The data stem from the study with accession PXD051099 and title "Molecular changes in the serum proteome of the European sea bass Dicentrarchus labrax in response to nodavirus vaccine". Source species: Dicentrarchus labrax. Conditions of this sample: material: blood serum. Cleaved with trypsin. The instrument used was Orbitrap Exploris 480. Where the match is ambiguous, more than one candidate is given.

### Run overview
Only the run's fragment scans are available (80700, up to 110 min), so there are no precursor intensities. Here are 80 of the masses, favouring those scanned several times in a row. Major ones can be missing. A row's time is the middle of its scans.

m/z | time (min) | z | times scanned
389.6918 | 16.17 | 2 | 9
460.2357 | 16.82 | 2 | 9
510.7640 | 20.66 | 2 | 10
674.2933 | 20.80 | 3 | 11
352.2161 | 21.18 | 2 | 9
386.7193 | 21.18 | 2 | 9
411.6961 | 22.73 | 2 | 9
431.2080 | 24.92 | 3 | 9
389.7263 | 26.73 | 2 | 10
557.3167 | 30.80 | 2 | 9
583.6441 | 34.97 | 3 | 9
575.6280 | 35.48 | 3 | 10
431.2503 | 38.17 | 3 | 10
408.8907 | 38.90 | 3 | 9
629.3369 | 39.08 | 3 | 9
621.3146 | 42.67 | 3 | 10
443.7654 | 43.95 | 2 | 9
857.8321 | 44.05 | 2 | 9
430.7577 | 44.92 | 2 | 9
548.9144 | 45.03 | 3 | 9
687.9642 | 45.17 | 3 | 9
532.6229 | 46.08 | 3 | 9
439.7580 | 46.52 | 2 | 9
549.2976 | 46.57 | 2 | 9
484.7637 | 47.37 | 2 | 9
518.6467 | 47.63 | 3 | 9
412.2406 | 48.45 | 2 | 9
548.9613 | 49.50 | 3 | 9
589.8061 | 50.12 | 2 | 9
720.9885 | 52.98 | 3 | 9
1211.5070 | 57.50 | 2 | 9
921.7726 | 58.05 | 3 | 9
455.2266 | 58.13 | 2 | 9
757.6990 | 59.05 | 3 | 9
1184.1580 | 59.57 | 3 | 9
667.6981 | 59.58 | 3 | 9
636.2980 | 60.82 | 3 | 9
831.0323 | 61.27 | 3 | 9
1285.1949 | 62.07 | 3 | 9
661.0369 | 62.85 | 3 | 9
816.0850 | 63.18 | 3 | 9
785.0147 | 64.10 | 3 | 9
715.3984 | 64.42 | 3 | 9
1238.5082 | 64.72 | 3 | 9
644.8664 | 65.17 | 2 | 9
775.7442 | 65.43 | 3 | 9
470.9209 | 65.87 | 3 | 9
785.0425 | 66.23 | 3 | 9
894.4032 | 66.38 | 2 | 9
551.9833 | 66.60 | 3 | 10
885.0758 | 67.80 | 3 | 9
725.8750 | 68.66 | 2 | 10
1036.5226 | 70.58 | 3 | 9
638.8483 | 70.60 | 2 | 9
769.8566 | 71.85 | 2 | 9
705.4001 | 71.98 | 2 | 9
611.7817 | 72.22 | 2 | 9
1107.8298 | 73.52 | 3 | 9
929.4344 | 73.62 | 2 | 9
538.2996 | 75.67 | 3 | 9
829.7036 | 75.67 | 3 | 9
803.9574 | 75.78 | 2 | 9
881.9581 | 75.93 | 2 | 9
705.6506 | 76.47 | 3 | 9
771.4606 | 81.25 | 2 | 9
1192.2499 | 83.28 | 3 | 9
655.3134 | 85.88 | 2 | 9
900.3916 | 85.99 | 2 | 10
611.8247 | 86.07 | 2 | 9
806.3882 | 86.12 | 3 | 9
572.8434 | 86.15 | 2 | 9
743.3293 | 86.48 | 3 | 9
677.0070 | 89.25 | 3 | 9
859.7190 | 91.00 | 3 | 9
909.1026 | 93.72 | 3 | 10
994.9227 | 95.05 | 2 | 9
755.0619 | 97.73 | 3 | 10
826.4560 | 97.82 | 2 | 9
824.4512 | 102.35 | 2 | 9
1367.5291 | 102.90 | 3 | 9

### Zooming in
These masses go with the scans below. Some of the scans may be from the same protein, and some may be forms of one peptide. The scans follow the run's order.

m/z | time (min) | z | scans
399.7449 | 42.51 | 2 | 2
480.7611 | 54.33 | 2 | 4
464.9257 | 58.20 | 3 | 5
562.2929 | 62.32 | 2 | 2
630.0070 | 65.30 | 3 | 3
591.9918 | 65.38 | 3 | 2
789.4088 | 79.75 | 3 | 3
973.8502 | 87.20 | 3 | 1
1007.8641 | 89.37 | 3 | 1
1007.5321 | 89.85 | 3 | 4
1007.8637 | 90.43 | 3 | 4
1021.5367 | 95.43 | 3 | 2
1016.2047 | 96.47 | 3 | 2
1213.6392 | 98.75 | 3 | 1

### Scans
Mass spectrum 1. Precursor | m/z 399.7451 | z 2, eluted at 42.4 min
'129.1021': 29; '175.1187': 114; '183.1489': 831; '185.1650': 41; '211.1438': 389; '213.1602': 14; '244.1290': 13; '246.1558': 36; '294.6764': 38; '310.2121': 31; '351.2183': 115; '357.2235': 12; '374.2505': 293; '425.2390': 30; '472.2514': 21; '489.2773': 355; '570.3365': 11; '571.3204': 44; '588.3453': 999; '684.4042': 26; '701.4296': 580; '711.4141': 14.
Possible sequences:
* PLVDKAR (secure, 99%)
From: Apolipoprotein A-II (apoa2, A0A8C4DAE6)
Ion assignments: y1 (175.1187), y2 (246.1558), y3 (374.2505), y4 (489.2773), y5 (588.3453), y5 2+ (294.6764), y6 (701.4296), y6 2+ (351.2183), b2 (211.1438), b3 (310.2121), b4 (425.2390), y3-NH3 (357.2235), y4-NH3 (472.2514), y5-H2O (570.3365), y5-NH3 (571.3204), y6-NH3 (684.4042), a2 (183.1489), int LV-CO (185.1650), int LV (213.1602), int DK (244.1290)

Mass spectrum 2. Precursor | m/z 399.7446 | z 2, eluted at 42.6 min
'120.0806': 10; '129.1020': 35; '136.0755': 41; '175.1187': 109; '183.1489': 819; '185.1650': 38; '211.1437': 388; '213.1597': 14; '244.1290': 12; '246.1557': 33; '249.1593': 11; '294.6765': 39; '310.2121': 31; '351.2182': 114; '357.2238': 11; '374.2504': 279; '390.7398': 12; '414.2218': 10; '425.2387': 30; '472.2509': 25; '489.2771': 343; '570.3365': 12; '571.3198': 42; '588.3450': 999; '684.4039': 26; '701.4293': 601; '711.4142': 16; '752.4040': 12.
The same precursor as scan 1 and at about the same time. The peaks in common include that scan's y1, y2, y3, y4, y5, y5 2+, y6 and y6 2+.
Possible sequences:
* PLVDKAR (secure, 99%)
From: Apolipoprotein A-II (apoa2, A0A8C4DAE6)
Ion assignments: y1 (175.1187), y2 (246.1557), y3 (374.2504), y4 (489.2771), y5 (588.3450), y5 2+ (294.6765), y6 (701.4293), y6 2+ (351.2182), b2 (211.1437), b3 (310.2121), b4 (425.2387), y3-NH3 (357.2238), y4-NH3 (472.2509), y5-H2O (570.3365), y5-NH3 (571.3198), y6-NH3 (684.4039), a2 (183.1489), precursor-H2O 2+ (390.7398), int LV-CO (185.1650), int LV (213.1597), int DK (244.1290)

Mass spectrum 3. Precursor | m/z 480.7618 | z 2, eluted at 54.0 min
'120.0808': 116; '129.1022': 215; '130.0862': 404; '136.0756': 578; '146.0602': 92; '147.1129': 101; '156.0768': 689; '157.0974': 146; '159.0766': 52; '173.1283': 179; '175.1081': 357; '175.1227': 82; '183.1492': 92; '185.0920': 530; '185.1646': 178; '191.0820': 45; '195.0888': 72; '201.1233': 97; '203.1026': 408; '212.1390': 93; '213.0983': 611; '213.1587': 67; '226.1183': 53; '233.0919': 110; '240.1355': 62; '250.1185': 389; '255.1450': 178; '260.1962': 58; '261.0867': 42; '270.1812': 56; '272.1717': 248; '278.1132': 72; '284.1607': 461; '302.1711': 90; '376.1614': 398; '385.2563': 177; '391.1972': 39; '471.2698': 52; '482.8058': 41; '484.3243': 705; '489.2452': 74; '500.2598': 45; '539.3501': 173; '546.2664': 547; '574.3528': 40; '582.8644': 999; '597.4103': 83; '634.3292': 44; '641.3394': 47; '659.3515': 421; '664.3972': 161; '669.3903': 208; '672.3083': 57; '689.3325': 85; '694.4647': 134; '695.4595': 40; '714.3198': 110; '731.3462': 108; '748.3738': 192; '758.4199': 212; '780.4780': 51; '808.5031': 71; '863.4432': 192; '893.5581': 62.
Possible sequences:
* TTVLGLYGH (secure, 99%)
From: Apolipoprotein A-II (apoa2, A0A8C4DAE6)
Ion assignments: y1 (156.0768), y2 (213.0983), y3 (376.1614), y4 (489.2452), y5 (546.2664), y6 (659.3515), y7 (758.4199), b2 (203.1026), b3 (302.1711), y2-H2O (195.0888), b2-H2O (185.0920), b3-H2O (284.1607), a2 (175.1081), int TV-CO (173.1283), int VL-CO (185.1646), int TV (201.1233), int VL (213.1587), int VLG (270.1812), int GLYG (391.1972), imm Y (136.0756)

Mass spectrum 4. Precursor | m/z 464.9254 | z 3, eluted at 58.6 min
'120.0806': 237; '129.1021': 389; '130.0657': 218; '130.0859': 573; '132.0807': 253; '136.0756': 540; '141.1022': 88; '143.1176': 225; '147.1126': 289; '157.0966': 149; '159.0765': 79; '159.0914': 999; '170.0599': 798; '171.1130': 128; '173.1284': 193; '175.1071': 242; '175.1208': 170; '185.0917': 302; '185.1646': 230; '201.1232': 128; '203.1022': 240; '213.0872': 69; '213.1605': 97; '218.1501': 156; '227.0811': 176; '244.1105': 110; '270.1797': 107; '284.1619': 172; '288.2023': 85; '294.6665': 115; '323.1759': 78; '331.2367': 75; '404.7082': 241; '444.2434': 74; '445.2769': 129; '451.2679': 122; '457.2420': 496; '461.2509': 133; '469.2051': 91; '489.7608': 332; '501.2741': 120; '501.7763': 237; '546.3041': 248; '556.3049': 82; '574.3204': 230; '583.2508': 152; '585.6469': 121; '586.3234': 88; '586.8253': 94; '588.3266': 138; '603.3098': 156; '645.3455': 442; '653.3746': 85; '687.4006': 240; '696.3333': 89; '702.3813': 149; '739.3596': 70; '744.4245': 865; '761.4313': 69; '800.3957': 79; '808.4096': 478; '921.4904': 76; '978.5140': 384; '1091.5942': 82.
Compared with scan 3, the neutral mass is about 432.25 Da heavier. Recurring here: scan 3's b2. Shifted by that mass: that scan's y1 to 588.3266 (y4 here), y2 to 645.3455 (y5 here), y3 to 808.4096 (y6 here), y4 to 921.4904 (y7 here), y5 to 978.5140 (y8 here).
Possible sequences:
* TTVLGLYGHYIR (secure, 99%)
From: Apolipoprotein A-II (apoa2, A0A8C4DAE6)
Ion assignments: y1 (175.1208), y2 (288.2023), y3 (451.2679), y4 (588.3266), y4 2+ (294.6665), y5 (645.3455), y5 2+ (323.1759), y6 (808.4096), y6 2+ (404.7082), y7 (921.4904), y7 2+ (461.2509), y8 (978.5140), y8 2+ (489.7608), y9 (1091.5942), y9 2+ (546.3041), b2 (203.1022), b2-H2O (185.0917), b3-H2O (284.1619), a2 (175.1071), int VLG (270.1797), imm Y (136.0756)

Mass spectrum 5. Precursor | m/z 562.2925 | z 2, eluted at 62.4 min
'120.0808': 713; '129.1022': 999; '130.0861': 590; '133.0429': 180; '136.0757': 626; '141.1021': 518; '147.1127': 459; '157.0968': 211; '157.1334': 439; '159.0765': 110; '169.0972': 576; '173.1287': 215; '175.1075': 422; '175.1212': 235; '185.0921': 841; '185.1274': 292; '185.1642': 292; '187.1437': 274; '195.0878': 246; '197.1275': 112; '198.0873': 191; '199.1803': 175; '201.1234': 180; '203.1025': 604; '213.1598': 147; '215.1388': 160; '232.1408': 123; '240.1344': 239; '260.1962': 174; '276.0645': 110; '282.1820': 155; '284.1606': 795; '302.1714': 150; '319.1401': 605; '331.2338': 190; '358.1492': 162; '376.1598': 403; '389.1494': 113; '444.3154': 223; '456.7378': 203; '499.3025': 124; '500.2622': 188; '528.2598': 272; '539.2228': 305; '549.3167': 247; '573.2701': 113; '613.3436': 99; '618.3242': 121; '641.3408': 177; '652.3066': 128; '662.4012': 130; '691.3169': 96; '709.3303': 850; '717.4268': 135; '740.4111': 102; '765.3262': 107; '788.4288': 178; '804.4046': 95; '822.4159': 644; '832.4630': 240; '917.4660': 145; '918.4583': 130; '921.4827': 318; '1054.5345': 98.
Relative to scan 3, the neutral mass is about 163.06 Da heavier. Shared peaks include that scan's b2 and b3. Moved by the same mass: that scan's y1 to 319.1401 (y2 here), y2 to 376.1598 (y3 here), y3 to 539.2228 (y4 here), y4 to 652.3066 (y5 here), y5 to 709.3303 (y6 here).
Possible sequences:
* TTVLGLYGHY (secure, 99%)
From: Apolipoprotein A-II (apoa2, A0A8C4DAE6)
Ion assignments: y2 (319.1401), y3 (376.1598), y4 (539.2228), y5 (652.3066), y6 (709.3303), y7 (822.4159), y8 (921.4827), b2 (203.1025), b3 (302.1714), y3-H2O (358.1492), b2-H2O (185.0921), b3-H2O (284.1606), a2 (175.1075), imm Y (136.0757)

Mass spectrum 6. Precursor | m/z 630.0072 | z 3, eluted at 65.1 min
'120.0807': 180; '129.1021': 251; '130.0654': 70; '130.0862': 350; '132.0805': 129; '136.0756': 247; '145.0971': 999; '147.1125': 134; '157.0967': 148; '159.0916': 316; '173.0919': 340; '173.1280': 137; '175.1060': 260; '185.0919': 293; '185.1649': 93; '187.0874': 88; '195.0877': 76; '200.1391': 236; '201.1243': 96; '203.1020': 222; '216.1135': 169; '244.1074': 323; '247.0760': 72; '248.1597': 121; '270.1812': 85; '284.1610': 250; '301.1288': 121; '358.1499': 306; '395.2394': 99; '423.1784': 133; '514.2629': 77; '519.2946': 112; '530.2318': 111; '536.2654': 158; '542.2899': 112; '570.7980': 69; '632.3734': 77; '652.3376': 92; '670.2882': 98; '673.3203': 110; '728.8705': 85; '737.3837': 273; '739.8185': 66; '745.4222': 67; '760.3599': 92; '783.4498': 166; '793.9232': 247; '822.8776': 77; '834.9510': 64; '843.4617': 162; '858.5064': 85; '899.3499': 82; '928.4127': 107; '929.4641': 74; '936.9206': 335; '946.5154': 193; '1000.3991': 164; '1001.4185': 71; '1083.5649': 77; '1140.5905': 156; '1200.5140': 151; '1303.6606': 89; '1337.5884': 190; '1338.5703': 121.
Compared with scan 4, this peptide measures about 495.25 Da heavier. Recurring here: scan 4's b2. Moved by the same mass, divided by the ion's charge: scan 4's y2 to 783.4498 (y7 here), y3 to 946.5154 (y8 here), y4 to 1083.5649 (y9 here), y4 2+ to 542.2899 (y9 2+ here), y5 to 1140.5905 (y10 here).
Possible sequences:
* TTVLGLYGHYIRPQVGN (secure, 99%)
From: Apolipoprotein A-II (apoa2, A0A8C4DAE6)
Ion assignments: y5 (514.2629), y7 (783.4498), y8 (946.5154), y9 (1083.5649), y9 2+ (542.2899), y10 (1140.5905), y10 2+ (570.7980), y11 (1303.6606), y11 2+ (652.3376), y13 2+ (737.3837), y14 2+ (793.9232), y15 2+ (843.4617), b2 (203.1020), y13-NH3 2+ (728.8705), y15-NH3 2+ (834.9510), b2-H2O (185.0919), b3-H2O (284.1610), a2 (175.1060), int VLG (270.1812), int YGH (358.1499), imm Y (136.0756)

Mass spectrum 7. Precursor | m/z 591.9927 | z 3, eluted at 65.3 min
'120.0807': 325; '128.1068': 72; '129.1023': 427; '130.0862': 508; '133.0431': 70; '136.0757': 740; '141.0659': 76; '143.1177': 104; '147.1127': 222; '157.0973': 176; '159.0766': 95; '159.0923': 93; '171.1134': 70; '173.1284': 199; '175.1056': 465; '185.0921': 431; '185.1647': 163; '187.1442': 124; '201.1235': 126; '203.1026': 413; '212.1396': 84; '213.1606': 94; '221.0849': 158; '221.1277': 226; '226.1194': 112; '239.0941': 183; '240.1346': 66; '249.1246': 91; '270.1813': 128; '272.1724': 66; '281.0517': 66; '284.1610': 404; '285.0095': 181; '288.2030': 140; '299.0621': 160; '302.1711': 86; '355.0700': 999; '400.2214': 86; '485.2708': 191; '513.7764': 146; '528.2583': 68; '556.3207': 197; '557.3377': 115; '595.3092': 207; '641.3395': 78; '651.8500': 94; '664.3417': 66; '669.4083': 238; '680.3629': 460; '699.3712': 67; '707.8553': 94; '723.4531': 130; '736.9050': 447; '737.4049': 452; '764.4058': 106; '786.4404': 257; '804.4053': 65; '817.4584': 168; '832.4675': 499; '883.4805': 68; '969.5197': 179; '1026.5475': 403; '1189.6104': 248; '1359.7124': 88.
Against scan 6, this peptide measures about 114.04 Da lighter. The peaks in common include that scan's b2. Moved by the same mass, divided by the ion's charge: scan 6's y5 to 400.2214 (y4 here), y7 to 669.4083 (y6 here), y8 to 832.4675 (y7 here), y9 to 969.5197 (y8 here), y9 2+ to 485.2708 (y8 2+ here).
Possible sequences:
* TTVLGLYGHYIRPQVG (secure, 99%)
From: Apolipoprotein A-II (apoa2, A0A8C4DAE6)
Ion assignments: y2 (175.1056), y4 (400.2214), y5 (556.3207), y6 (669.4083), y7 (832.4675), y8 (969.5197), y8 2+ (485.2708), y9 (1026.5475), y9 2+ (513.7764), y10 (1189.6104), y10 2+ (595.3092), y11 2+ (651.8500), y12 (1359.7124), y12 2+ (680.3629), y13 2+ (736.9050), y14 2+ (786.4404), b2 (203.1026), b3 (302.1711), y2-H2O (157.0973), b2-H2O (185.0921), b3-H2O (284.1610), int LG-CO (143.1177), int LG (171.1134), int TV-CO (173.1284), int VL-CO (185.1647), int TV (201.1235), int VL (213.1606), int PQ (226.1194), int VLG (270.1813), imm Y (136.0757), y13 2+ isotope (737.4049)

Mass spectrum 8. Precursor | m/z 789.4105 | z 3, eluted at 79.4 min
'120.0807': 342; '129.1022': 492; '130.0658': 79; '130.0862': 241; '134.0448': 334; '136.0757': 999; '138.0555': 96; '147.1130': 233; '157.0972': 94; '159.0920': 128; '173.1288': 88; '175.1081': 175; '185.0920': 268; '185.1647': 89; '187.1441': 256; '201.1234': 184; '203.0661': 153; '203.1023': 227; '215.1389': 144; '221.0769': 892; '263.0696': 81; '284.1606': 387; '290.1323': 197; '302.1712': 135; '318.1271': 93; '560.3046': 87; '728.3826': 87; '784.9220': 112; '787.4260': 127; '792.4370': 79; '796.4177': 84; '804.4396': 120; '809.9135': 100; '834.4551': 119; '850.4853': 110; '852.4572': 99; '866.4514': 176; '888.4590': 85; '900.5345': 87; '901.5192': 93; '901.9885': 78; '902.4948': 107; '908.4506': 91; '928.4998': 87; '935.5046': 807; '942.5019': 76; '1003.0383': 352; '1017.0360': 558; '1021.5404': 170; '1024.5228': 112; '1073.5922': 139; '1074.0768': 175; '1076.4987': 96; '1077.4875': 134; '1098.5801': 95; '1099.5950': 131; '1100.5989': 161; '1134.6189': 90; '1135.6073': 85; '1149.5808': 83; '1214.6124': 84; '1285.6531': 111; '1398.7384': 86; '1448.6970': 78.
Compared with scan 7, this peptide measures about 592.25 Da heavier. Recurring here: scan 7's b2 and b3. Moved by the same mass, divided by the ion's charge: scan 7's y9 2+ to 809.9135 (y14 2+ here).
Possible sequences:
* TTVLGLYGHYIRPQVGNYLSD (probable, 90%)
From: Apolipoprotein A-II (apoa2, A0A8C4DAE6)
Ion assignments: y1 (134.0448), y2 (221.0769), y14 2+ (809.9135), b2 (203.1023), b3 (302.1712), b9 (942.5019), b17 2+ (935.5046), b18 2+ (1017.0360), y2-H2O (203.0661), y18-NH3 2+ (1024.5228), b2-H2O (185.0920), b3-H2O (284.1606), b8-H2O (787.4260), a2 (175.1081), int VG-CO (129.1022), int VG (157.0972), int TV-CO (173.1288), int TV (201.1234), imm Y (136.0757)

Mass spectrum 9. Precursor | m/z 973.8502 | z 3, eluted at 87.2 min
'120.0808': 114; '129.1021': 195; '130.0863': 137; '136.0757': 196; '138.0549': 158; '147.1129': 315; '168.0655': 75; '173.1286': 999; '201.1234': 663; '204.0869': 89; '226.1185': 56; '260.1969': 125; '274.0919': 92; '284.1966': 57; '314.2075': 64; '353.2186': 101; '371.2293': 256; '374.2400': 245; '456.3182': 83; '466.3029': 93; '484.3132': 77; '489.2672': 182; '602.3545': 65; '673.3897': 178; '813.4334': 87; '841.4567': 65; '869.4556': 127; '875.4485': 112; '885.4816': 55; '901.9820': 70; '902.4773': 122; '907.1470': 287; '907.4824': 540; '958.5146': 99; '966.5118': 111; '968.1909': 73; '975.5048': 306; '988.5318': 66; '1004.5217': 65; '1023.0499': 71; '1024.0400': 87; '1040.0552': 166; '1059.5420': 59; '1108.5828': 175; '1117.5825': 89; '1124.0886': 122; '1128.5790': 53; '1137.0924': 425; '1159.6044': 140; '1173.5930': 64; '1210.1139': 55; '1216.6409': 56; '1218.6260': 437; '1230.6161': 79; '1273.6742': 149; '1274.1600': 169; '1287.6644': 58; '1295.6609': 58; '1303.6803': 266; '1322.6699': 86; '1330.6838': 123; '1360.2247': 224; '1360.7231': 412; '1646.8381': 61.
Possible sequences:
* TVLGLYGHYIRPQVGNYLSDAIDNIK (secure, 99%)
From: Apolipoprotein A-II (apoa2, A0A8C4DAE6)
Ion assignments: y1 (147.1129), y2 (260.1969), y3 (374.2400), y4 (489.2672), y5 (602.3545), y6 (673.3897), y8 (875.4485), y9 (988.5318), y12 (1322.6699), y15 (1646.8381), y16 2+ (901.9820), y17 2+ (958.5146), y18 2+ (1040.0552), y19 2+ (1108.5828), y20 2+ (1137.0924), y21 2+ (1218.6260), y23 2+ (1303.6803), y23 3+ (869.4556), y24 2+ (1360.2247), y24 3+ (907.1470), b2 (201.1234), b3 (314.2075), b4 (371.2293), b5 (484.3132), b8 (841.4567), b9 (1004.5217), b17 2+ (966.5118), b18 2+ (1023.0499), b20 2+ (1124.0886), b21 2+ (1159.6044), b23 2+ (1273.6742), b24 2+ (1330.6838), y1-H2O (129.1021), y1-NH3 (130.0863), y20-NH3 2+ (1128.5790), y21-NH3 2+ (1210.1139), b4-H2O (353.2186), b5-H2O (466.3029), a2 (173.1286), a5 (456.3182), int PQ (226.1185), int LGL (284.1966), imm Y (136.0757), y16 2+ isotope (902.4773), y24 3+ isotope (907.4824), y24 2+ isotope (1360.7231)

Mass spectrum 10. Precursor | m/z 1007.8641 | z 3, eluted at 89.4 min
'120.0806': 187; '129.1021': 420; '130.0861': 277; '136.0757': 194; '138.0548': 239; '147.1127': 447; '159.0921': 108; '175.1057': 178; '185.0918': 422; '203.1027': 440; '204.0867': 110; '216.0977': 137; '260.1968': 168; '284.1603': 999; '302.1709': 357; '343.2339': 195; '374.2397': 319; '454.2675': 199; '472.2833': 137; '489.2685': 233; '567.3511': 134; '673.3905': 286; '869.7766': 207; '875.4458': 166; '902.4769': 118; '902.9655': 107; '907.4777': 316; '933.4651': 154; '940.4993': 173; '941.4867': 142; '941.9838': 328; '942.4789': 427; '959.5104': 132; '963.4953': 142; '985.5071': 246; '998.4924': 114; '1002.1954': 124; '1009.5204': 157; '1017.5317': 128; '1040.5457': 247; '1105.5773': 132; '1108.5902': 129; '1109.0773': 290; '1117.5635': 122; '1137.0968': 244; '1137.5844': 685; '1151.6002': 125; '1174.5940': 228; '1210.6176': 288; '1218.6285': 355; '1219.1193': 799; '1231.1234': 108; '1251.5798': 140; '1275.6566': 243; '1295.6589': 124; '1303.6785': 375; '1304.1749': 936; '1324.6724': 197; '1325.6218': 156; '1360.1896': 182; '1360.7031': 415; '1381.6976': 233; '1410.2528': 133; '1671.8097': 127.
Against scan 9, this peptide measures about 102.04 Da heavier. Shared peaks include that scan's y1, y2, y3, y4, y6 and y8. Moved by the same mass, divided by the ion's charge: scan 9's b17 2+ to 1017.5317 (b18 2+ here), b21 2+ to 1210.6176 (b22 2+ here), b23 2+ to 1324.6724 (b24 2+ here), b24 2+ to 1381.6976 (b25 2+ here).
Possible sequences:
* TTVLGLYGHYIRPQVGN(+0.98)YLSDAIDNIK (uncertain, 60%)
* TTVLGLYGHYIRPQ(+0.98)VGNYLSDAIDNIK (outside chance, 35%)
From: Apolipoprotein A-II (apoa2, A0A8C4DAE6)
Ion assignments under the best match: y1 (147.1127), y2 (260.1968), y3 (374.2397), y4 (489.2685), y6 (673.3905), y8 (875.4458), y10 (1151.6002), y16 2+ (902.4769), y18 2+ (1040.5457), y19 2+ (1109.0773), y20 2+ (1137.5844), y21 2+ (1219.1193), y22 2+ (1275.6566), y23 2+ (1304.1749), y24 2+ (1360.7031), y24 3+ (907.4777), y25 2+ (1410.2528), y25 3+ (940.4993), b2 (203.1027), b3 (302.1709), b5 (472.2833), b10 (1105.5773), b11 (1218.6285), b18 2+ (1017.5317), b20 2+ (1117.5635), b22 2+ (1210.6176), b24 2+ (1324.6724), b25 2+ (1381.6976), y1-H2O (129.1021), y1-NH3 (130.0861), y23-NH3 2+ (1295.6589), b2-H2O (185.0918), b3-H2O (284.1603), b5-H2O (454.2675), b6-H2O (567.3511), b20-H2O 2+ (1108.5902), a2 (175.1057), precursor-NH3 3+ (1002.1954), imm Y (136.0757)

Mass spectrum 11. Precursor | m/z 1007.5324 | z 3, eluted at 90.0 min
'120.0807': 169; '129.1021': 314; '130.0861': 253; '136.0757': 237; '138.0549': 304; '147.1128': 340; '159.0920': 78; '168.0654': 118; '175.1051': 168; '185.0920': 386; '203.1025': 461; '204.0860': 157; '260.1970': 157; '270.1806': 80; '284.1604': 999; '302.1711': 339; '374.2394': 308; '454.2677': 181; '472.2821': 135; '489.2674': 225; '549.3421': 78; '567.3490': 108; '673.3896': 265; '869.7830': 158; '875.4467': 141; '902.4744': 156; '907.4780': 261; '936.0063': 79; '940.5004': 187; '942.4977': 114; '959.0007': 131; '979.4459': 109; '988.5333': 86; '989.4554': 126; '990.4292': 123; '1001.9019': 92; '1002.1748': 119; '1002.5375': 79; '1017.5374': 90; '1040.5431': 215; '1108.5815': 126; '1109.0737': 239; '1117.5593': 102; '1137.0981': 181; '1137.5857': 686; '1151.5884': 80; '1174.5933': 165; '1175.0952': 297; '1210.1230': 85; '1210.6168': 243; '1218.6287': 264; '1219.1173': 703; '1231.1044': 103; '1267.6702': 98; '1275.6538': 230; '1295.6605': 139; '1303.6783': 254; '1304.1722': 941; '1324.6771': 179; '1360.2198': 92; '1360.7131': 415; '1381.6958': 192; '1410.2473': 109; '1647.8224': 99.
Against scan 9, the neutral mass is about 101.05 Da heavier. The peaks in common include scan 9's y4, y6, y8, y9, y19 2+, y20 2+, y23 2+ and y24 2+. Shifted by that mass, divided by the ion's charge: that scan's b2 to 302.1711 (b3 here), b4 to 472.2821 (b5 here), b8 to 942.4977 (b9 here), b20 2+ to 1174.5933 (b21 2+ here), b21 2+ to 1210.1230 (b22 2+ here).
Possible sequences:
* TTVLGLYGHYIRPQVGNYLSDAIDNIK (secure, 99%)
From: Apolipoprotein A-II (apoa2, A0A8C4DAE6)
Ion assignments: y1 (147.1128), y2 (260.1970), y3 (374.2394), y4 (489.2674), y6 (673.3896), y8 (875.4467), y9 (988.5333), y10 (1151.5884), y19 2+ (1108.5815), y20 2+ (1137.0981), y23 2+ (1303.6783), y24 2+ (1360.2198), b2 (203.1025), b3 (302.1711), b5 (472.2821), b9 (942.4977), b21 2+ (1174.5933), b22 2+ (1210.1230), y1-H2O (129.1021), y1-NH3 (130.0861), b2-H2O (185.0920), b3-H2O (284.1604), b5-H2O (454.2677), b6-H2O (567.3490), a2 (175.1051), int VLG (270.1806), imm Y (136.0757), y19 2+ isotope (1109.0737), b21 2+ isotope (1175.0952)

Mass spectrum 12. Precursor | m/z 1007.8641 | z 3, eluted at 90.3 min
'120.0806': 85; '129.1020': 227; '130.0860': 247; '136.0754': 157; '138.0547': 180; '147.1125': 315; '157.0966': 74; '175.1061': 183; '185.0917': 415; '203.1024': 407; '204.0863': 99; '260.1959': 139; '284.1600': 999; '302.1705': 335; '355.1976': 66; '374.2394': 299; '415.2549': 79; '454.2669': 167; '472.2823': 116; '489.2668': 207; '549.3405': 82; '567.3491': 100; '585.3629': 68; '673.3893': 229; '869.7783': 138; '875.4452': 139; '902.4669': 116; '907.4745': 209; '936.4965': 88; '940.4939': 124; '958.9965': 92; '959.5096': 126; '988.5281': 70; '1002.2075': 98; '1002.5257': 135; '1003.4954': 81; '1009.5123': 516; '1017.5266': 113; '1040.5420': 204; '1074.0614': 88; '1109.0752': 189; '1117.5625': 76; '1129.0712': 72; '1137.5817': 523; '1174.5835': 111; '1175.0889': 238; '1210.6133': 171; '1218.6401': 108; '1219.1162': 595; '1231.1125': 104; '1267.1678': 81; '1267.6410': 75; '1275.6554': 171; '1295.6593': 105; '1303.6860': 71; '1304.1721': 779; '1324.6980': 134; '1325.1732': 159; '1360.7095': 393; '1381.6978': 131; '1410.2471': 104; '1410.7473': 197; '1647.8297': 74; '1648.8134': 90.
Against scan 11, the neutral mass is about 1.00 Da heavier. Recurring here: scan 11's b5, y1, y2, y3, y4, y6, y8 and y9. Shifted by that mass, divided by the ion's charge: that scan's b21 2+ to 1175.0889, b22 2+ to 1210.6133, y19 2+ to 1109.0752, y20 2+ to 1137.5817, y23 2+ to 1304.1721.
Possible sequences:
* TTVLGLYGHYIRPQ(+0.98)VGNYLSDAIDNIK (uncertain, 55%)
* TTVLGLYGHYIRPQVGN(+0.98)YLSDAIDNIK (uncertain, 40%)
From: Apolipoprotein A-II (apoa2, A0A8C4DAE6)
Ion assignments under the best match: y1 (147.1125), y2 (260.1959), y3 (374.2394), y4 (489.2668), y6 (673.3893), y8 (875.4452), y9 (988.5281), y15 (1647.8297), y16 2+ (902.4669), y17 2+ (958.9965), y18 2+ (1040.5420), y19 2+ (1109.0752), y20 2+ (1137.5817), y21 2+ (1219.1162), y22 2+ (1275.6554), y23 2+ (1304.1721), y24 2+ (1360.7095), y24 3+ (907.4745), y25 2+ (1410.2471), y25 3+ (940.4939), b2 (203.1024), b3 (302.1705), b4 (415.2549), b5 (472.2823), b6 (585.3629), b11 (1218.6401), b18 2+ (1017.5266), b19 2+ (1074.0614), b21 2+ (1175.0889), b22 2+ (1210.6133), b23 2+ (1267.1678), b25 2+ (1381.6978), y1-H2O (129.1020), y1-NH3 (130.0860), y20-NH3 2+ (1129.0712), y23-NH3 2+ (1295.6593), b2-H2O (185.0917), b3-H2O (284.1600), b5-H2O (454.2669), b6-H2O (567.3491), a2 (175.1061), int VG (157.0966), imm Y (136.0754), y25 2+ isotope (1410.7473)

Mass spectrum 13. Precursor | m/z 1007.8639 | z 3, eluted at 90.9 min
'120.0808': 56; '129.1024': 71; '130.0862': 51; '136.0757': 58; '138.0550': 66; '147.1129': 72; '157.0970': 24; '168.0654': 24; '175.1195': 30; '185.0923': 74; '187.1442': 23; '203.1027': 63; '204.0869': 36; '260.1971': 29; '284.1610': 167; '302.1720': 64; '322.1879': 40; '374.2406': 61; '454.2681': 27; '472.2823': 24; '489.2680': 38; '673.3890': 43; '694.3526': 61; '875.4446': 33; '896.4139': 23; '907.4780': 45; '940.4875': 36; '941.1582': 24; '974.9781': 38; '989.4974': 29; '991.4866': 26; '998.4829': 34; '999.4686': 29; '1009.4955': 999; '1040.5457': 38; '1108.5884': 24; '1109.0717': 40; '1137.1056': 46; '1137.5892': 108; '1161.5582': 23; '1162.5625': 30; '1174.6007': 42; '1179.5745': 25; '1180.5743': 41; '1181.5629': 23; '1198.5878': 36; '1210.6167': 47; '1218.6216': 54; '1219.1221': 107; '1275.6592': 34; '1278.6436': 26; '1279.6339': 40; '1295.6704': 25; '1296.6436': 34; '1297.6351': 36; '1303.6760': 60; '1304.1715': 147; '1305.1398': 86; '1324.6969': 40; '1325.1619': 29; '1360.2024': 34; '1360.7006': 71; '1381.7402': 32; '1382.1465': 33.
Possible sequences:
* TTVLGLYGHYIRPQVGN(+0.98)YLSDAIDNIK (uncertain, 45%)
* TTVLGLYGHYIRPQ(+0.98)VGNYLSDAIDNIK (uncertain, 40%)
From: Apolipoprotein A-II (apoa2, A0A8C4DAE6)
Ion assignments under the best match: y1 (147.1129), y2 (260.1971), y3 (374.2406), y4 (489.2680), y6 (673.3890), y8 (875.4446), y18 2+ (1040.5457), y19 2+ (1109.0717), y20 2+ (1137.5892), y21 2+ (1219.1221), y22 2+ (1275.6592), y23 2+ (1304.1715), y24 2+ (1360.7006), y24 3+ (907.4780), b2 (203.1027), b3 (302.1720), b5 (472.2823), b22 2+ (1210.6167), y1-H2O (129.1024), y1-NH3 (130.0862), y23-NH3 2+ (1295.6704), b2-H2O (185.0923), b3-H2O (284.1610), b5-H2O (454.2681), b20-H2O 2+ (1108.5884), imm Y (136.0757)

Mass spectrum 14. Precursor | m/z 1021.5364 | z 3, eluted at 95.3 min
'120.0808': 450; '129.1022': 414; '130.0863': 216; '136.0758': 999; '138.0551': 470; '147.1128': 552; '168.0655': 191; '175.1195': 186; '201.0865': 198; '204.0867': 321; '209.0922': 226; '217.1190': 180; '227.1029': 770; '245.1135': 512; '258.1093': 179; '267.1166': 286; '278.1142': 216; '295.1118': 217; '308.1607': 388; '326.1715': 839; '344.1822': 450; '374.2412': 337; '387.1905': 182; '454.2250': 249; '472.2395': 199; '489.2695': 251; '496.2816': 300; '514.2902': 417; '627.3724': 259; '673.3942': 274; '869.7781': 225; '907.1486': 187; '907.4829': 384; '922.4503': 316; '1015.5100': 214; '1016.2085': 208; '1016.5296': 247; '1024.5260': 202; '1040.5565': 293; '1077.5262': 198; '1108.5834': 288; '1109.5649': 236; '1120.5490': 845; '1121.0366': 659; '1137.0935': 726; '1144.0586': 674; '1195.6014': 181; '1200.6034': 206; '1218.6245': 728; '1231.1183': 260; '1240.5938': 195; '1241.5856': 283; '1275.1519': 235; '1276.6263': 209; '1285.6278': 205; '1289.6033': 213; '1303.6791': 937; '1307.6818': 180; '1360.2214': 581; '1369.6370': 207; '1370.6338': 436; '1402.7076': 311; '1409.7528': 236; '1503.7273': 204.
Possible sequences:
* (+42.01)-TTVLGLYGHYIRPQVGNYLSDAIDNIK (uncertain, 40%)
* something unlisted (uncertain, 60%)
From: Apolipoprotein A-II (apoa2, A0A8C4DAE6), if the peptide is right
Ion assignments: y1 (147.1128), y3 (374.2412), y4 (489.2695), y6 (673.3942), y19 2+ (1108.5834), y20 2+ (1137.0935), y21 2+ (1218.6245), y22 2+ (1275.1519), y23 2+ (1303.6791), y24 2+ (1360.2214), y24 3+ (907.1486), y25 2+ (1409.7528), b2 (245.1135), b3 (344.1822), b5 (514.2902), b6 (627.3724), b21 2+ (1195.6014), b22 2+ (1231.1183), y1-H2O (129.1022), y1-NH3 (130.0863), y4-NH3 (472.2395), b2-H2O (227.1029), b3-H2O (326.1715), b5-H2O (496.2816), a2 (217.1190), int NY (278.1142), int LSDA (387.1905), imm Y (136.0758), y24 3+ isotope (907.4829)

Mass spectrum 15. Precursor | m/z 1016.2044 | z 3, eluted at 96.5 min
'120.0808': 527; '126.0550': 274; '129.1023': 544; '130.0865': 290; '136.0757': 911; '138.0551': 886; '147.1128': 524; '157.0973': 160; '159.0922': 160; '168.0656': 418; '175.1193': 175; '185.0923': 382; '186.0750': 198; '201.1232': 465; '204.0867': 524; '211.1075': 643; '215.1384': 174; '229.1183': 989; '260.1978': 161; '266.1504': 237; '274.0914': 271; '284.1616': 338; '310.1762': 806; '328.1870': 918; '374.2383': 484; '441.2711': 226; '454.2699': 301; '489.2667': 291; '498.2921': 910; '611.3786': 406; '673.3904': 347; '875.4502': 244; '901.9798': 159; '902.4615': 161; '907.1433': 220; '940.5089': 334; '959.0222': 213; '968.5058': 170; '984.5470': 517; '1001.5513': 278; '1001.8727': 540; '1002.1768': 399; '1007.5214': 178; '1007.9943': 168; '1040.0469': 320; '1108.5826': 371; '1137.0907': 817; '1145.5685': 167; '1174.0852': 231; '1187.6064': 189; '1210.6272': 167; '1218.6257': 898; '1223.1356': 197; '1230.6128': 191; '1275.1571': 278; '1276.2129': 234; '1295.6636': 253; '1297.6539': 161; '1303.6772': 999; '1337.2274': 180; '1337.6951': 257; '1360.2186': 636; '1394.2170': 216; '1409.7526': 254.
Compared with scan 11, this peptide measures about 26.02 Da heavier. The peaks in common include scan 11's y3, y4, y6, y8, y19 2+, y20 2+, y23 2+ and y24 2+. Moved by the same mass, divided by the ion's charge: scan 11's b2 to 229.1183, b3 to 328.1870, b5 to 498.2921, b21 2+ to 1187.6064, b22 2+ to 1223.1356.
Possible sequences:
* (+26.02)-TTVLGLYGHYIRPQVGNYLSDAIDNIK (probable, 90%)
From: Apolipoprotein A-II (apoa2, A0A8C4DAE6)
Ion assignments: y1 (147.1128), y2 (260.1978), y3 (374.2383), y4 (489.2667), y6 (673.3904), y8 (875.4502), y16 2+ (901.9798), y18 2+ (1040.0469), y19 2+ (1108.5826), y20 2+ (1137.0907), y21 2+ (1218.6257), y22 2+ (1275.1571), y23 2+ (1303.6772), y24 2+ (1360.2186), y24 3+ (907.1433), y25 2+ (1409.7526), b2 (229.1183), b3 (328.1870), b4 (441.2711), b5 (498.2921), b6 (611.3786), b21 2+ (1187.6064), b22 2+ (1223.1356), b25 2+ (1394.2170), y1-H2O (129.1023), y1-NH3 (130.0865), b2-H2O (211.1075), b3-H2O (310.1762), a2 (201.1232), int VG (157.0973), imm Y (136.0757)

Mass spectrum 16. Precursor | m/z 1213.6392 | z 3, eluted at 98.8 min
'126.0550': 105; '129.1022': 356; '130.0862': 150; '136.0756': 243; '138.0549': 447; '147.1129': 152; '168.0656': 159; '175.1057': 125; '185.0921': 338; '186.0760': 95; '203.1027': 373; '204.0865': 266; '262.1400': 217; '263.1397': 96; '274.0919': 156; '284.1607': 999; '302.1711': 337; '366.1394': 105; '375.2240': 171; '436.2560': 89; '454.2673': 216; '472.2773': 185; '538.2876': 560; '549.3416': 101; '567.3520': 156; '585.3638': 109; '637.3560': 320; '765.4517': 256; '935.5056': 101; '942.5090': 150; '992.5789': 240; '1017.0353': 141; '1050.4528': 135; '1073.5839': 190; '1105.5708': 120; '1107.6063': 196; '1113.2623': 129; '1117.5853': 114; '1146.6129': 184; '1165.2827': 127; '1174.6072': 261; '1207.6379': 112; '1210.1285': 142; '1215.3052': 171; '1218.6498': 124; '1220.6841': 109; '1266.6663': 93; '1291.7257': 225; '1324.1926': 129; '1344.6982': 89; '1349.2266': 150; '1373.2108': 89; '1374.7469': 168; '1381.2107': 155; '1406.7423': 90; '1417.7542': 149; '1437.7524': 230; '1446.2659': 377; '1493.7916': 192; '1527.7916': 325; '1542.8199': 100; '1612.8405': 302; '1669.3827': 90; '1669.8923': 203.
Compared with scan 11, this peptide measures about 618.32 Da heavier. The peaks in common include scan 11's b2, b3, b5, b9, b21 2+, b22 2+ and y1. Shifted by that mass, divided by the ion's charge: scan 11's y3 to 992.5789 (y8 here), y4 to 1107.6063 (y9 here), y6 to 1291.7257 (y11 here), y8 to 1493.7916 (y13 here), y19 2+ to 1417.7542 (y24 2+ here).
Possible sequences:
* TTVLGLYGHYIRPQVGNYLSDAIDNIKVYLDK (probable, 90%)
From: Apolipoprotein A-II (apoa2, A0A8C4DAE6)
Ion assignments: y1 (147.1129), y2 (262.1400), y3 (375.2240), y4 (538.2876), y5 (637.3560), y6 (765.4517), y8 (992.5789), y9 (1107.6063), y10 (1220.6841), y11 (1291.7257), y12 (1406.7423), y13 (1493.7916), y23 2+ (1349.2266), y24 2+ (1417.7542), y25 2+ (1446.2659), y26 2+ (1527.7916), y28 2+ (1612.8405), y29 2+ (1669.3827), y29 3+ (1113.2623), b2 (203.1027), b3 (302.1711), b5 (472.2773), b6 (585.3638), b9 (942.5090), b10 (1105.5708), b11 (1218.6498), b12 (1374.7469), b17 2+ (935.5056), b18 2+ (1017.0353), b19 2+ (1073.5839), b21 2+ (1174.6072), b22 2+ (1210.1285), b23 2+ (1266.6663), b24 2+ (1324.1926), b25 2+ (1381.2107), b26 2+ (1437.7524), y1-H2O (129.1022), y1-NH3 (130.0862), b2-H2O (185.0921), b3-H2O (284.1607), b5-H2O (454.2673), b6-H2O (567.3520), b28-NH3 2+ (1542.8199), a2 (175.1057), precursor-H2O 3+ (1207.6379), int VY (263.1397), imm Y (136.0756), y29 2+ isotope (1669.8923)

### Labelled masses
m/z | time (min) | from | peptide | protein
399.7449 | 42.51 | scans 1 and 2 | PLVDKAR | apoa2
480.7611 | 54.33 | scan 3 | TTVLGLYGH | apoa2
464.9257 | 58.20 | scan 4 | TTVLGLYGHYIR | apoa2
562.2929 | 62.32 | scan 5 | TTVLGLYGHY | apoa2
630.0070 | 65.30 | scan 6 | TTVLGLYGHYIRPQVGN | apoa2
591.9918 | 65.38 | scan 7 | TTVLGLYGHYIRPQVG | apoa2
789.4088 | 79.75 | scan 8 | TTVLGLYGHYIRPQVGNYLSD | apoa2
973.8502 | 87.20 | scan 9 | TVLGLYGHYIRPQVGNYLSDAIDNIK | apoa2
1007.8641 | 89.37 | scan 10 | TTVLGLYGHYIRPQVGN(+0.98)YLSDAIDNIK (site uncertain) | apoa2
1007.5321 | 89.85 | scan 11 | TTVLGLYGHYIRPQVGNYLSDAIDNIK | apoa2
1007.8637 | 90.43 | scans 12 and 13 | TTVLGLYGHYIRPQ(+0.98)VGNYLSDAIDNIK (site uncertain) | apoa2
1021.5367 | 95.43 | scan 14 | (+42.01)-TTVLGLYGHYIRPQVGNYLSDAIDNIK (only a guess) | apoa2, if the peptide is right
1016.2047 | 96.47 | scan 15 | (+26.02)-TTVLGLYGHYIRPQVGNYLSDAIDNIK | apoa2
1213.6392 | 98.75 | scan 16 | TTVLGLYGHYIRPQVGNYLSDAIDNIKVYLDK | apoa2

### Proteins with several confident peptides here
- Scans 1, 2, 3, 4, 5, 6, 7, 8, 9, 10, 11, 12, 13, 15 and 16: 10 peptides of Apolipoprotein A-II (apoa2, A0A8C4DAE6). These scans cover residues 100-138 of its 143 residues. Scan 14 may belong here too.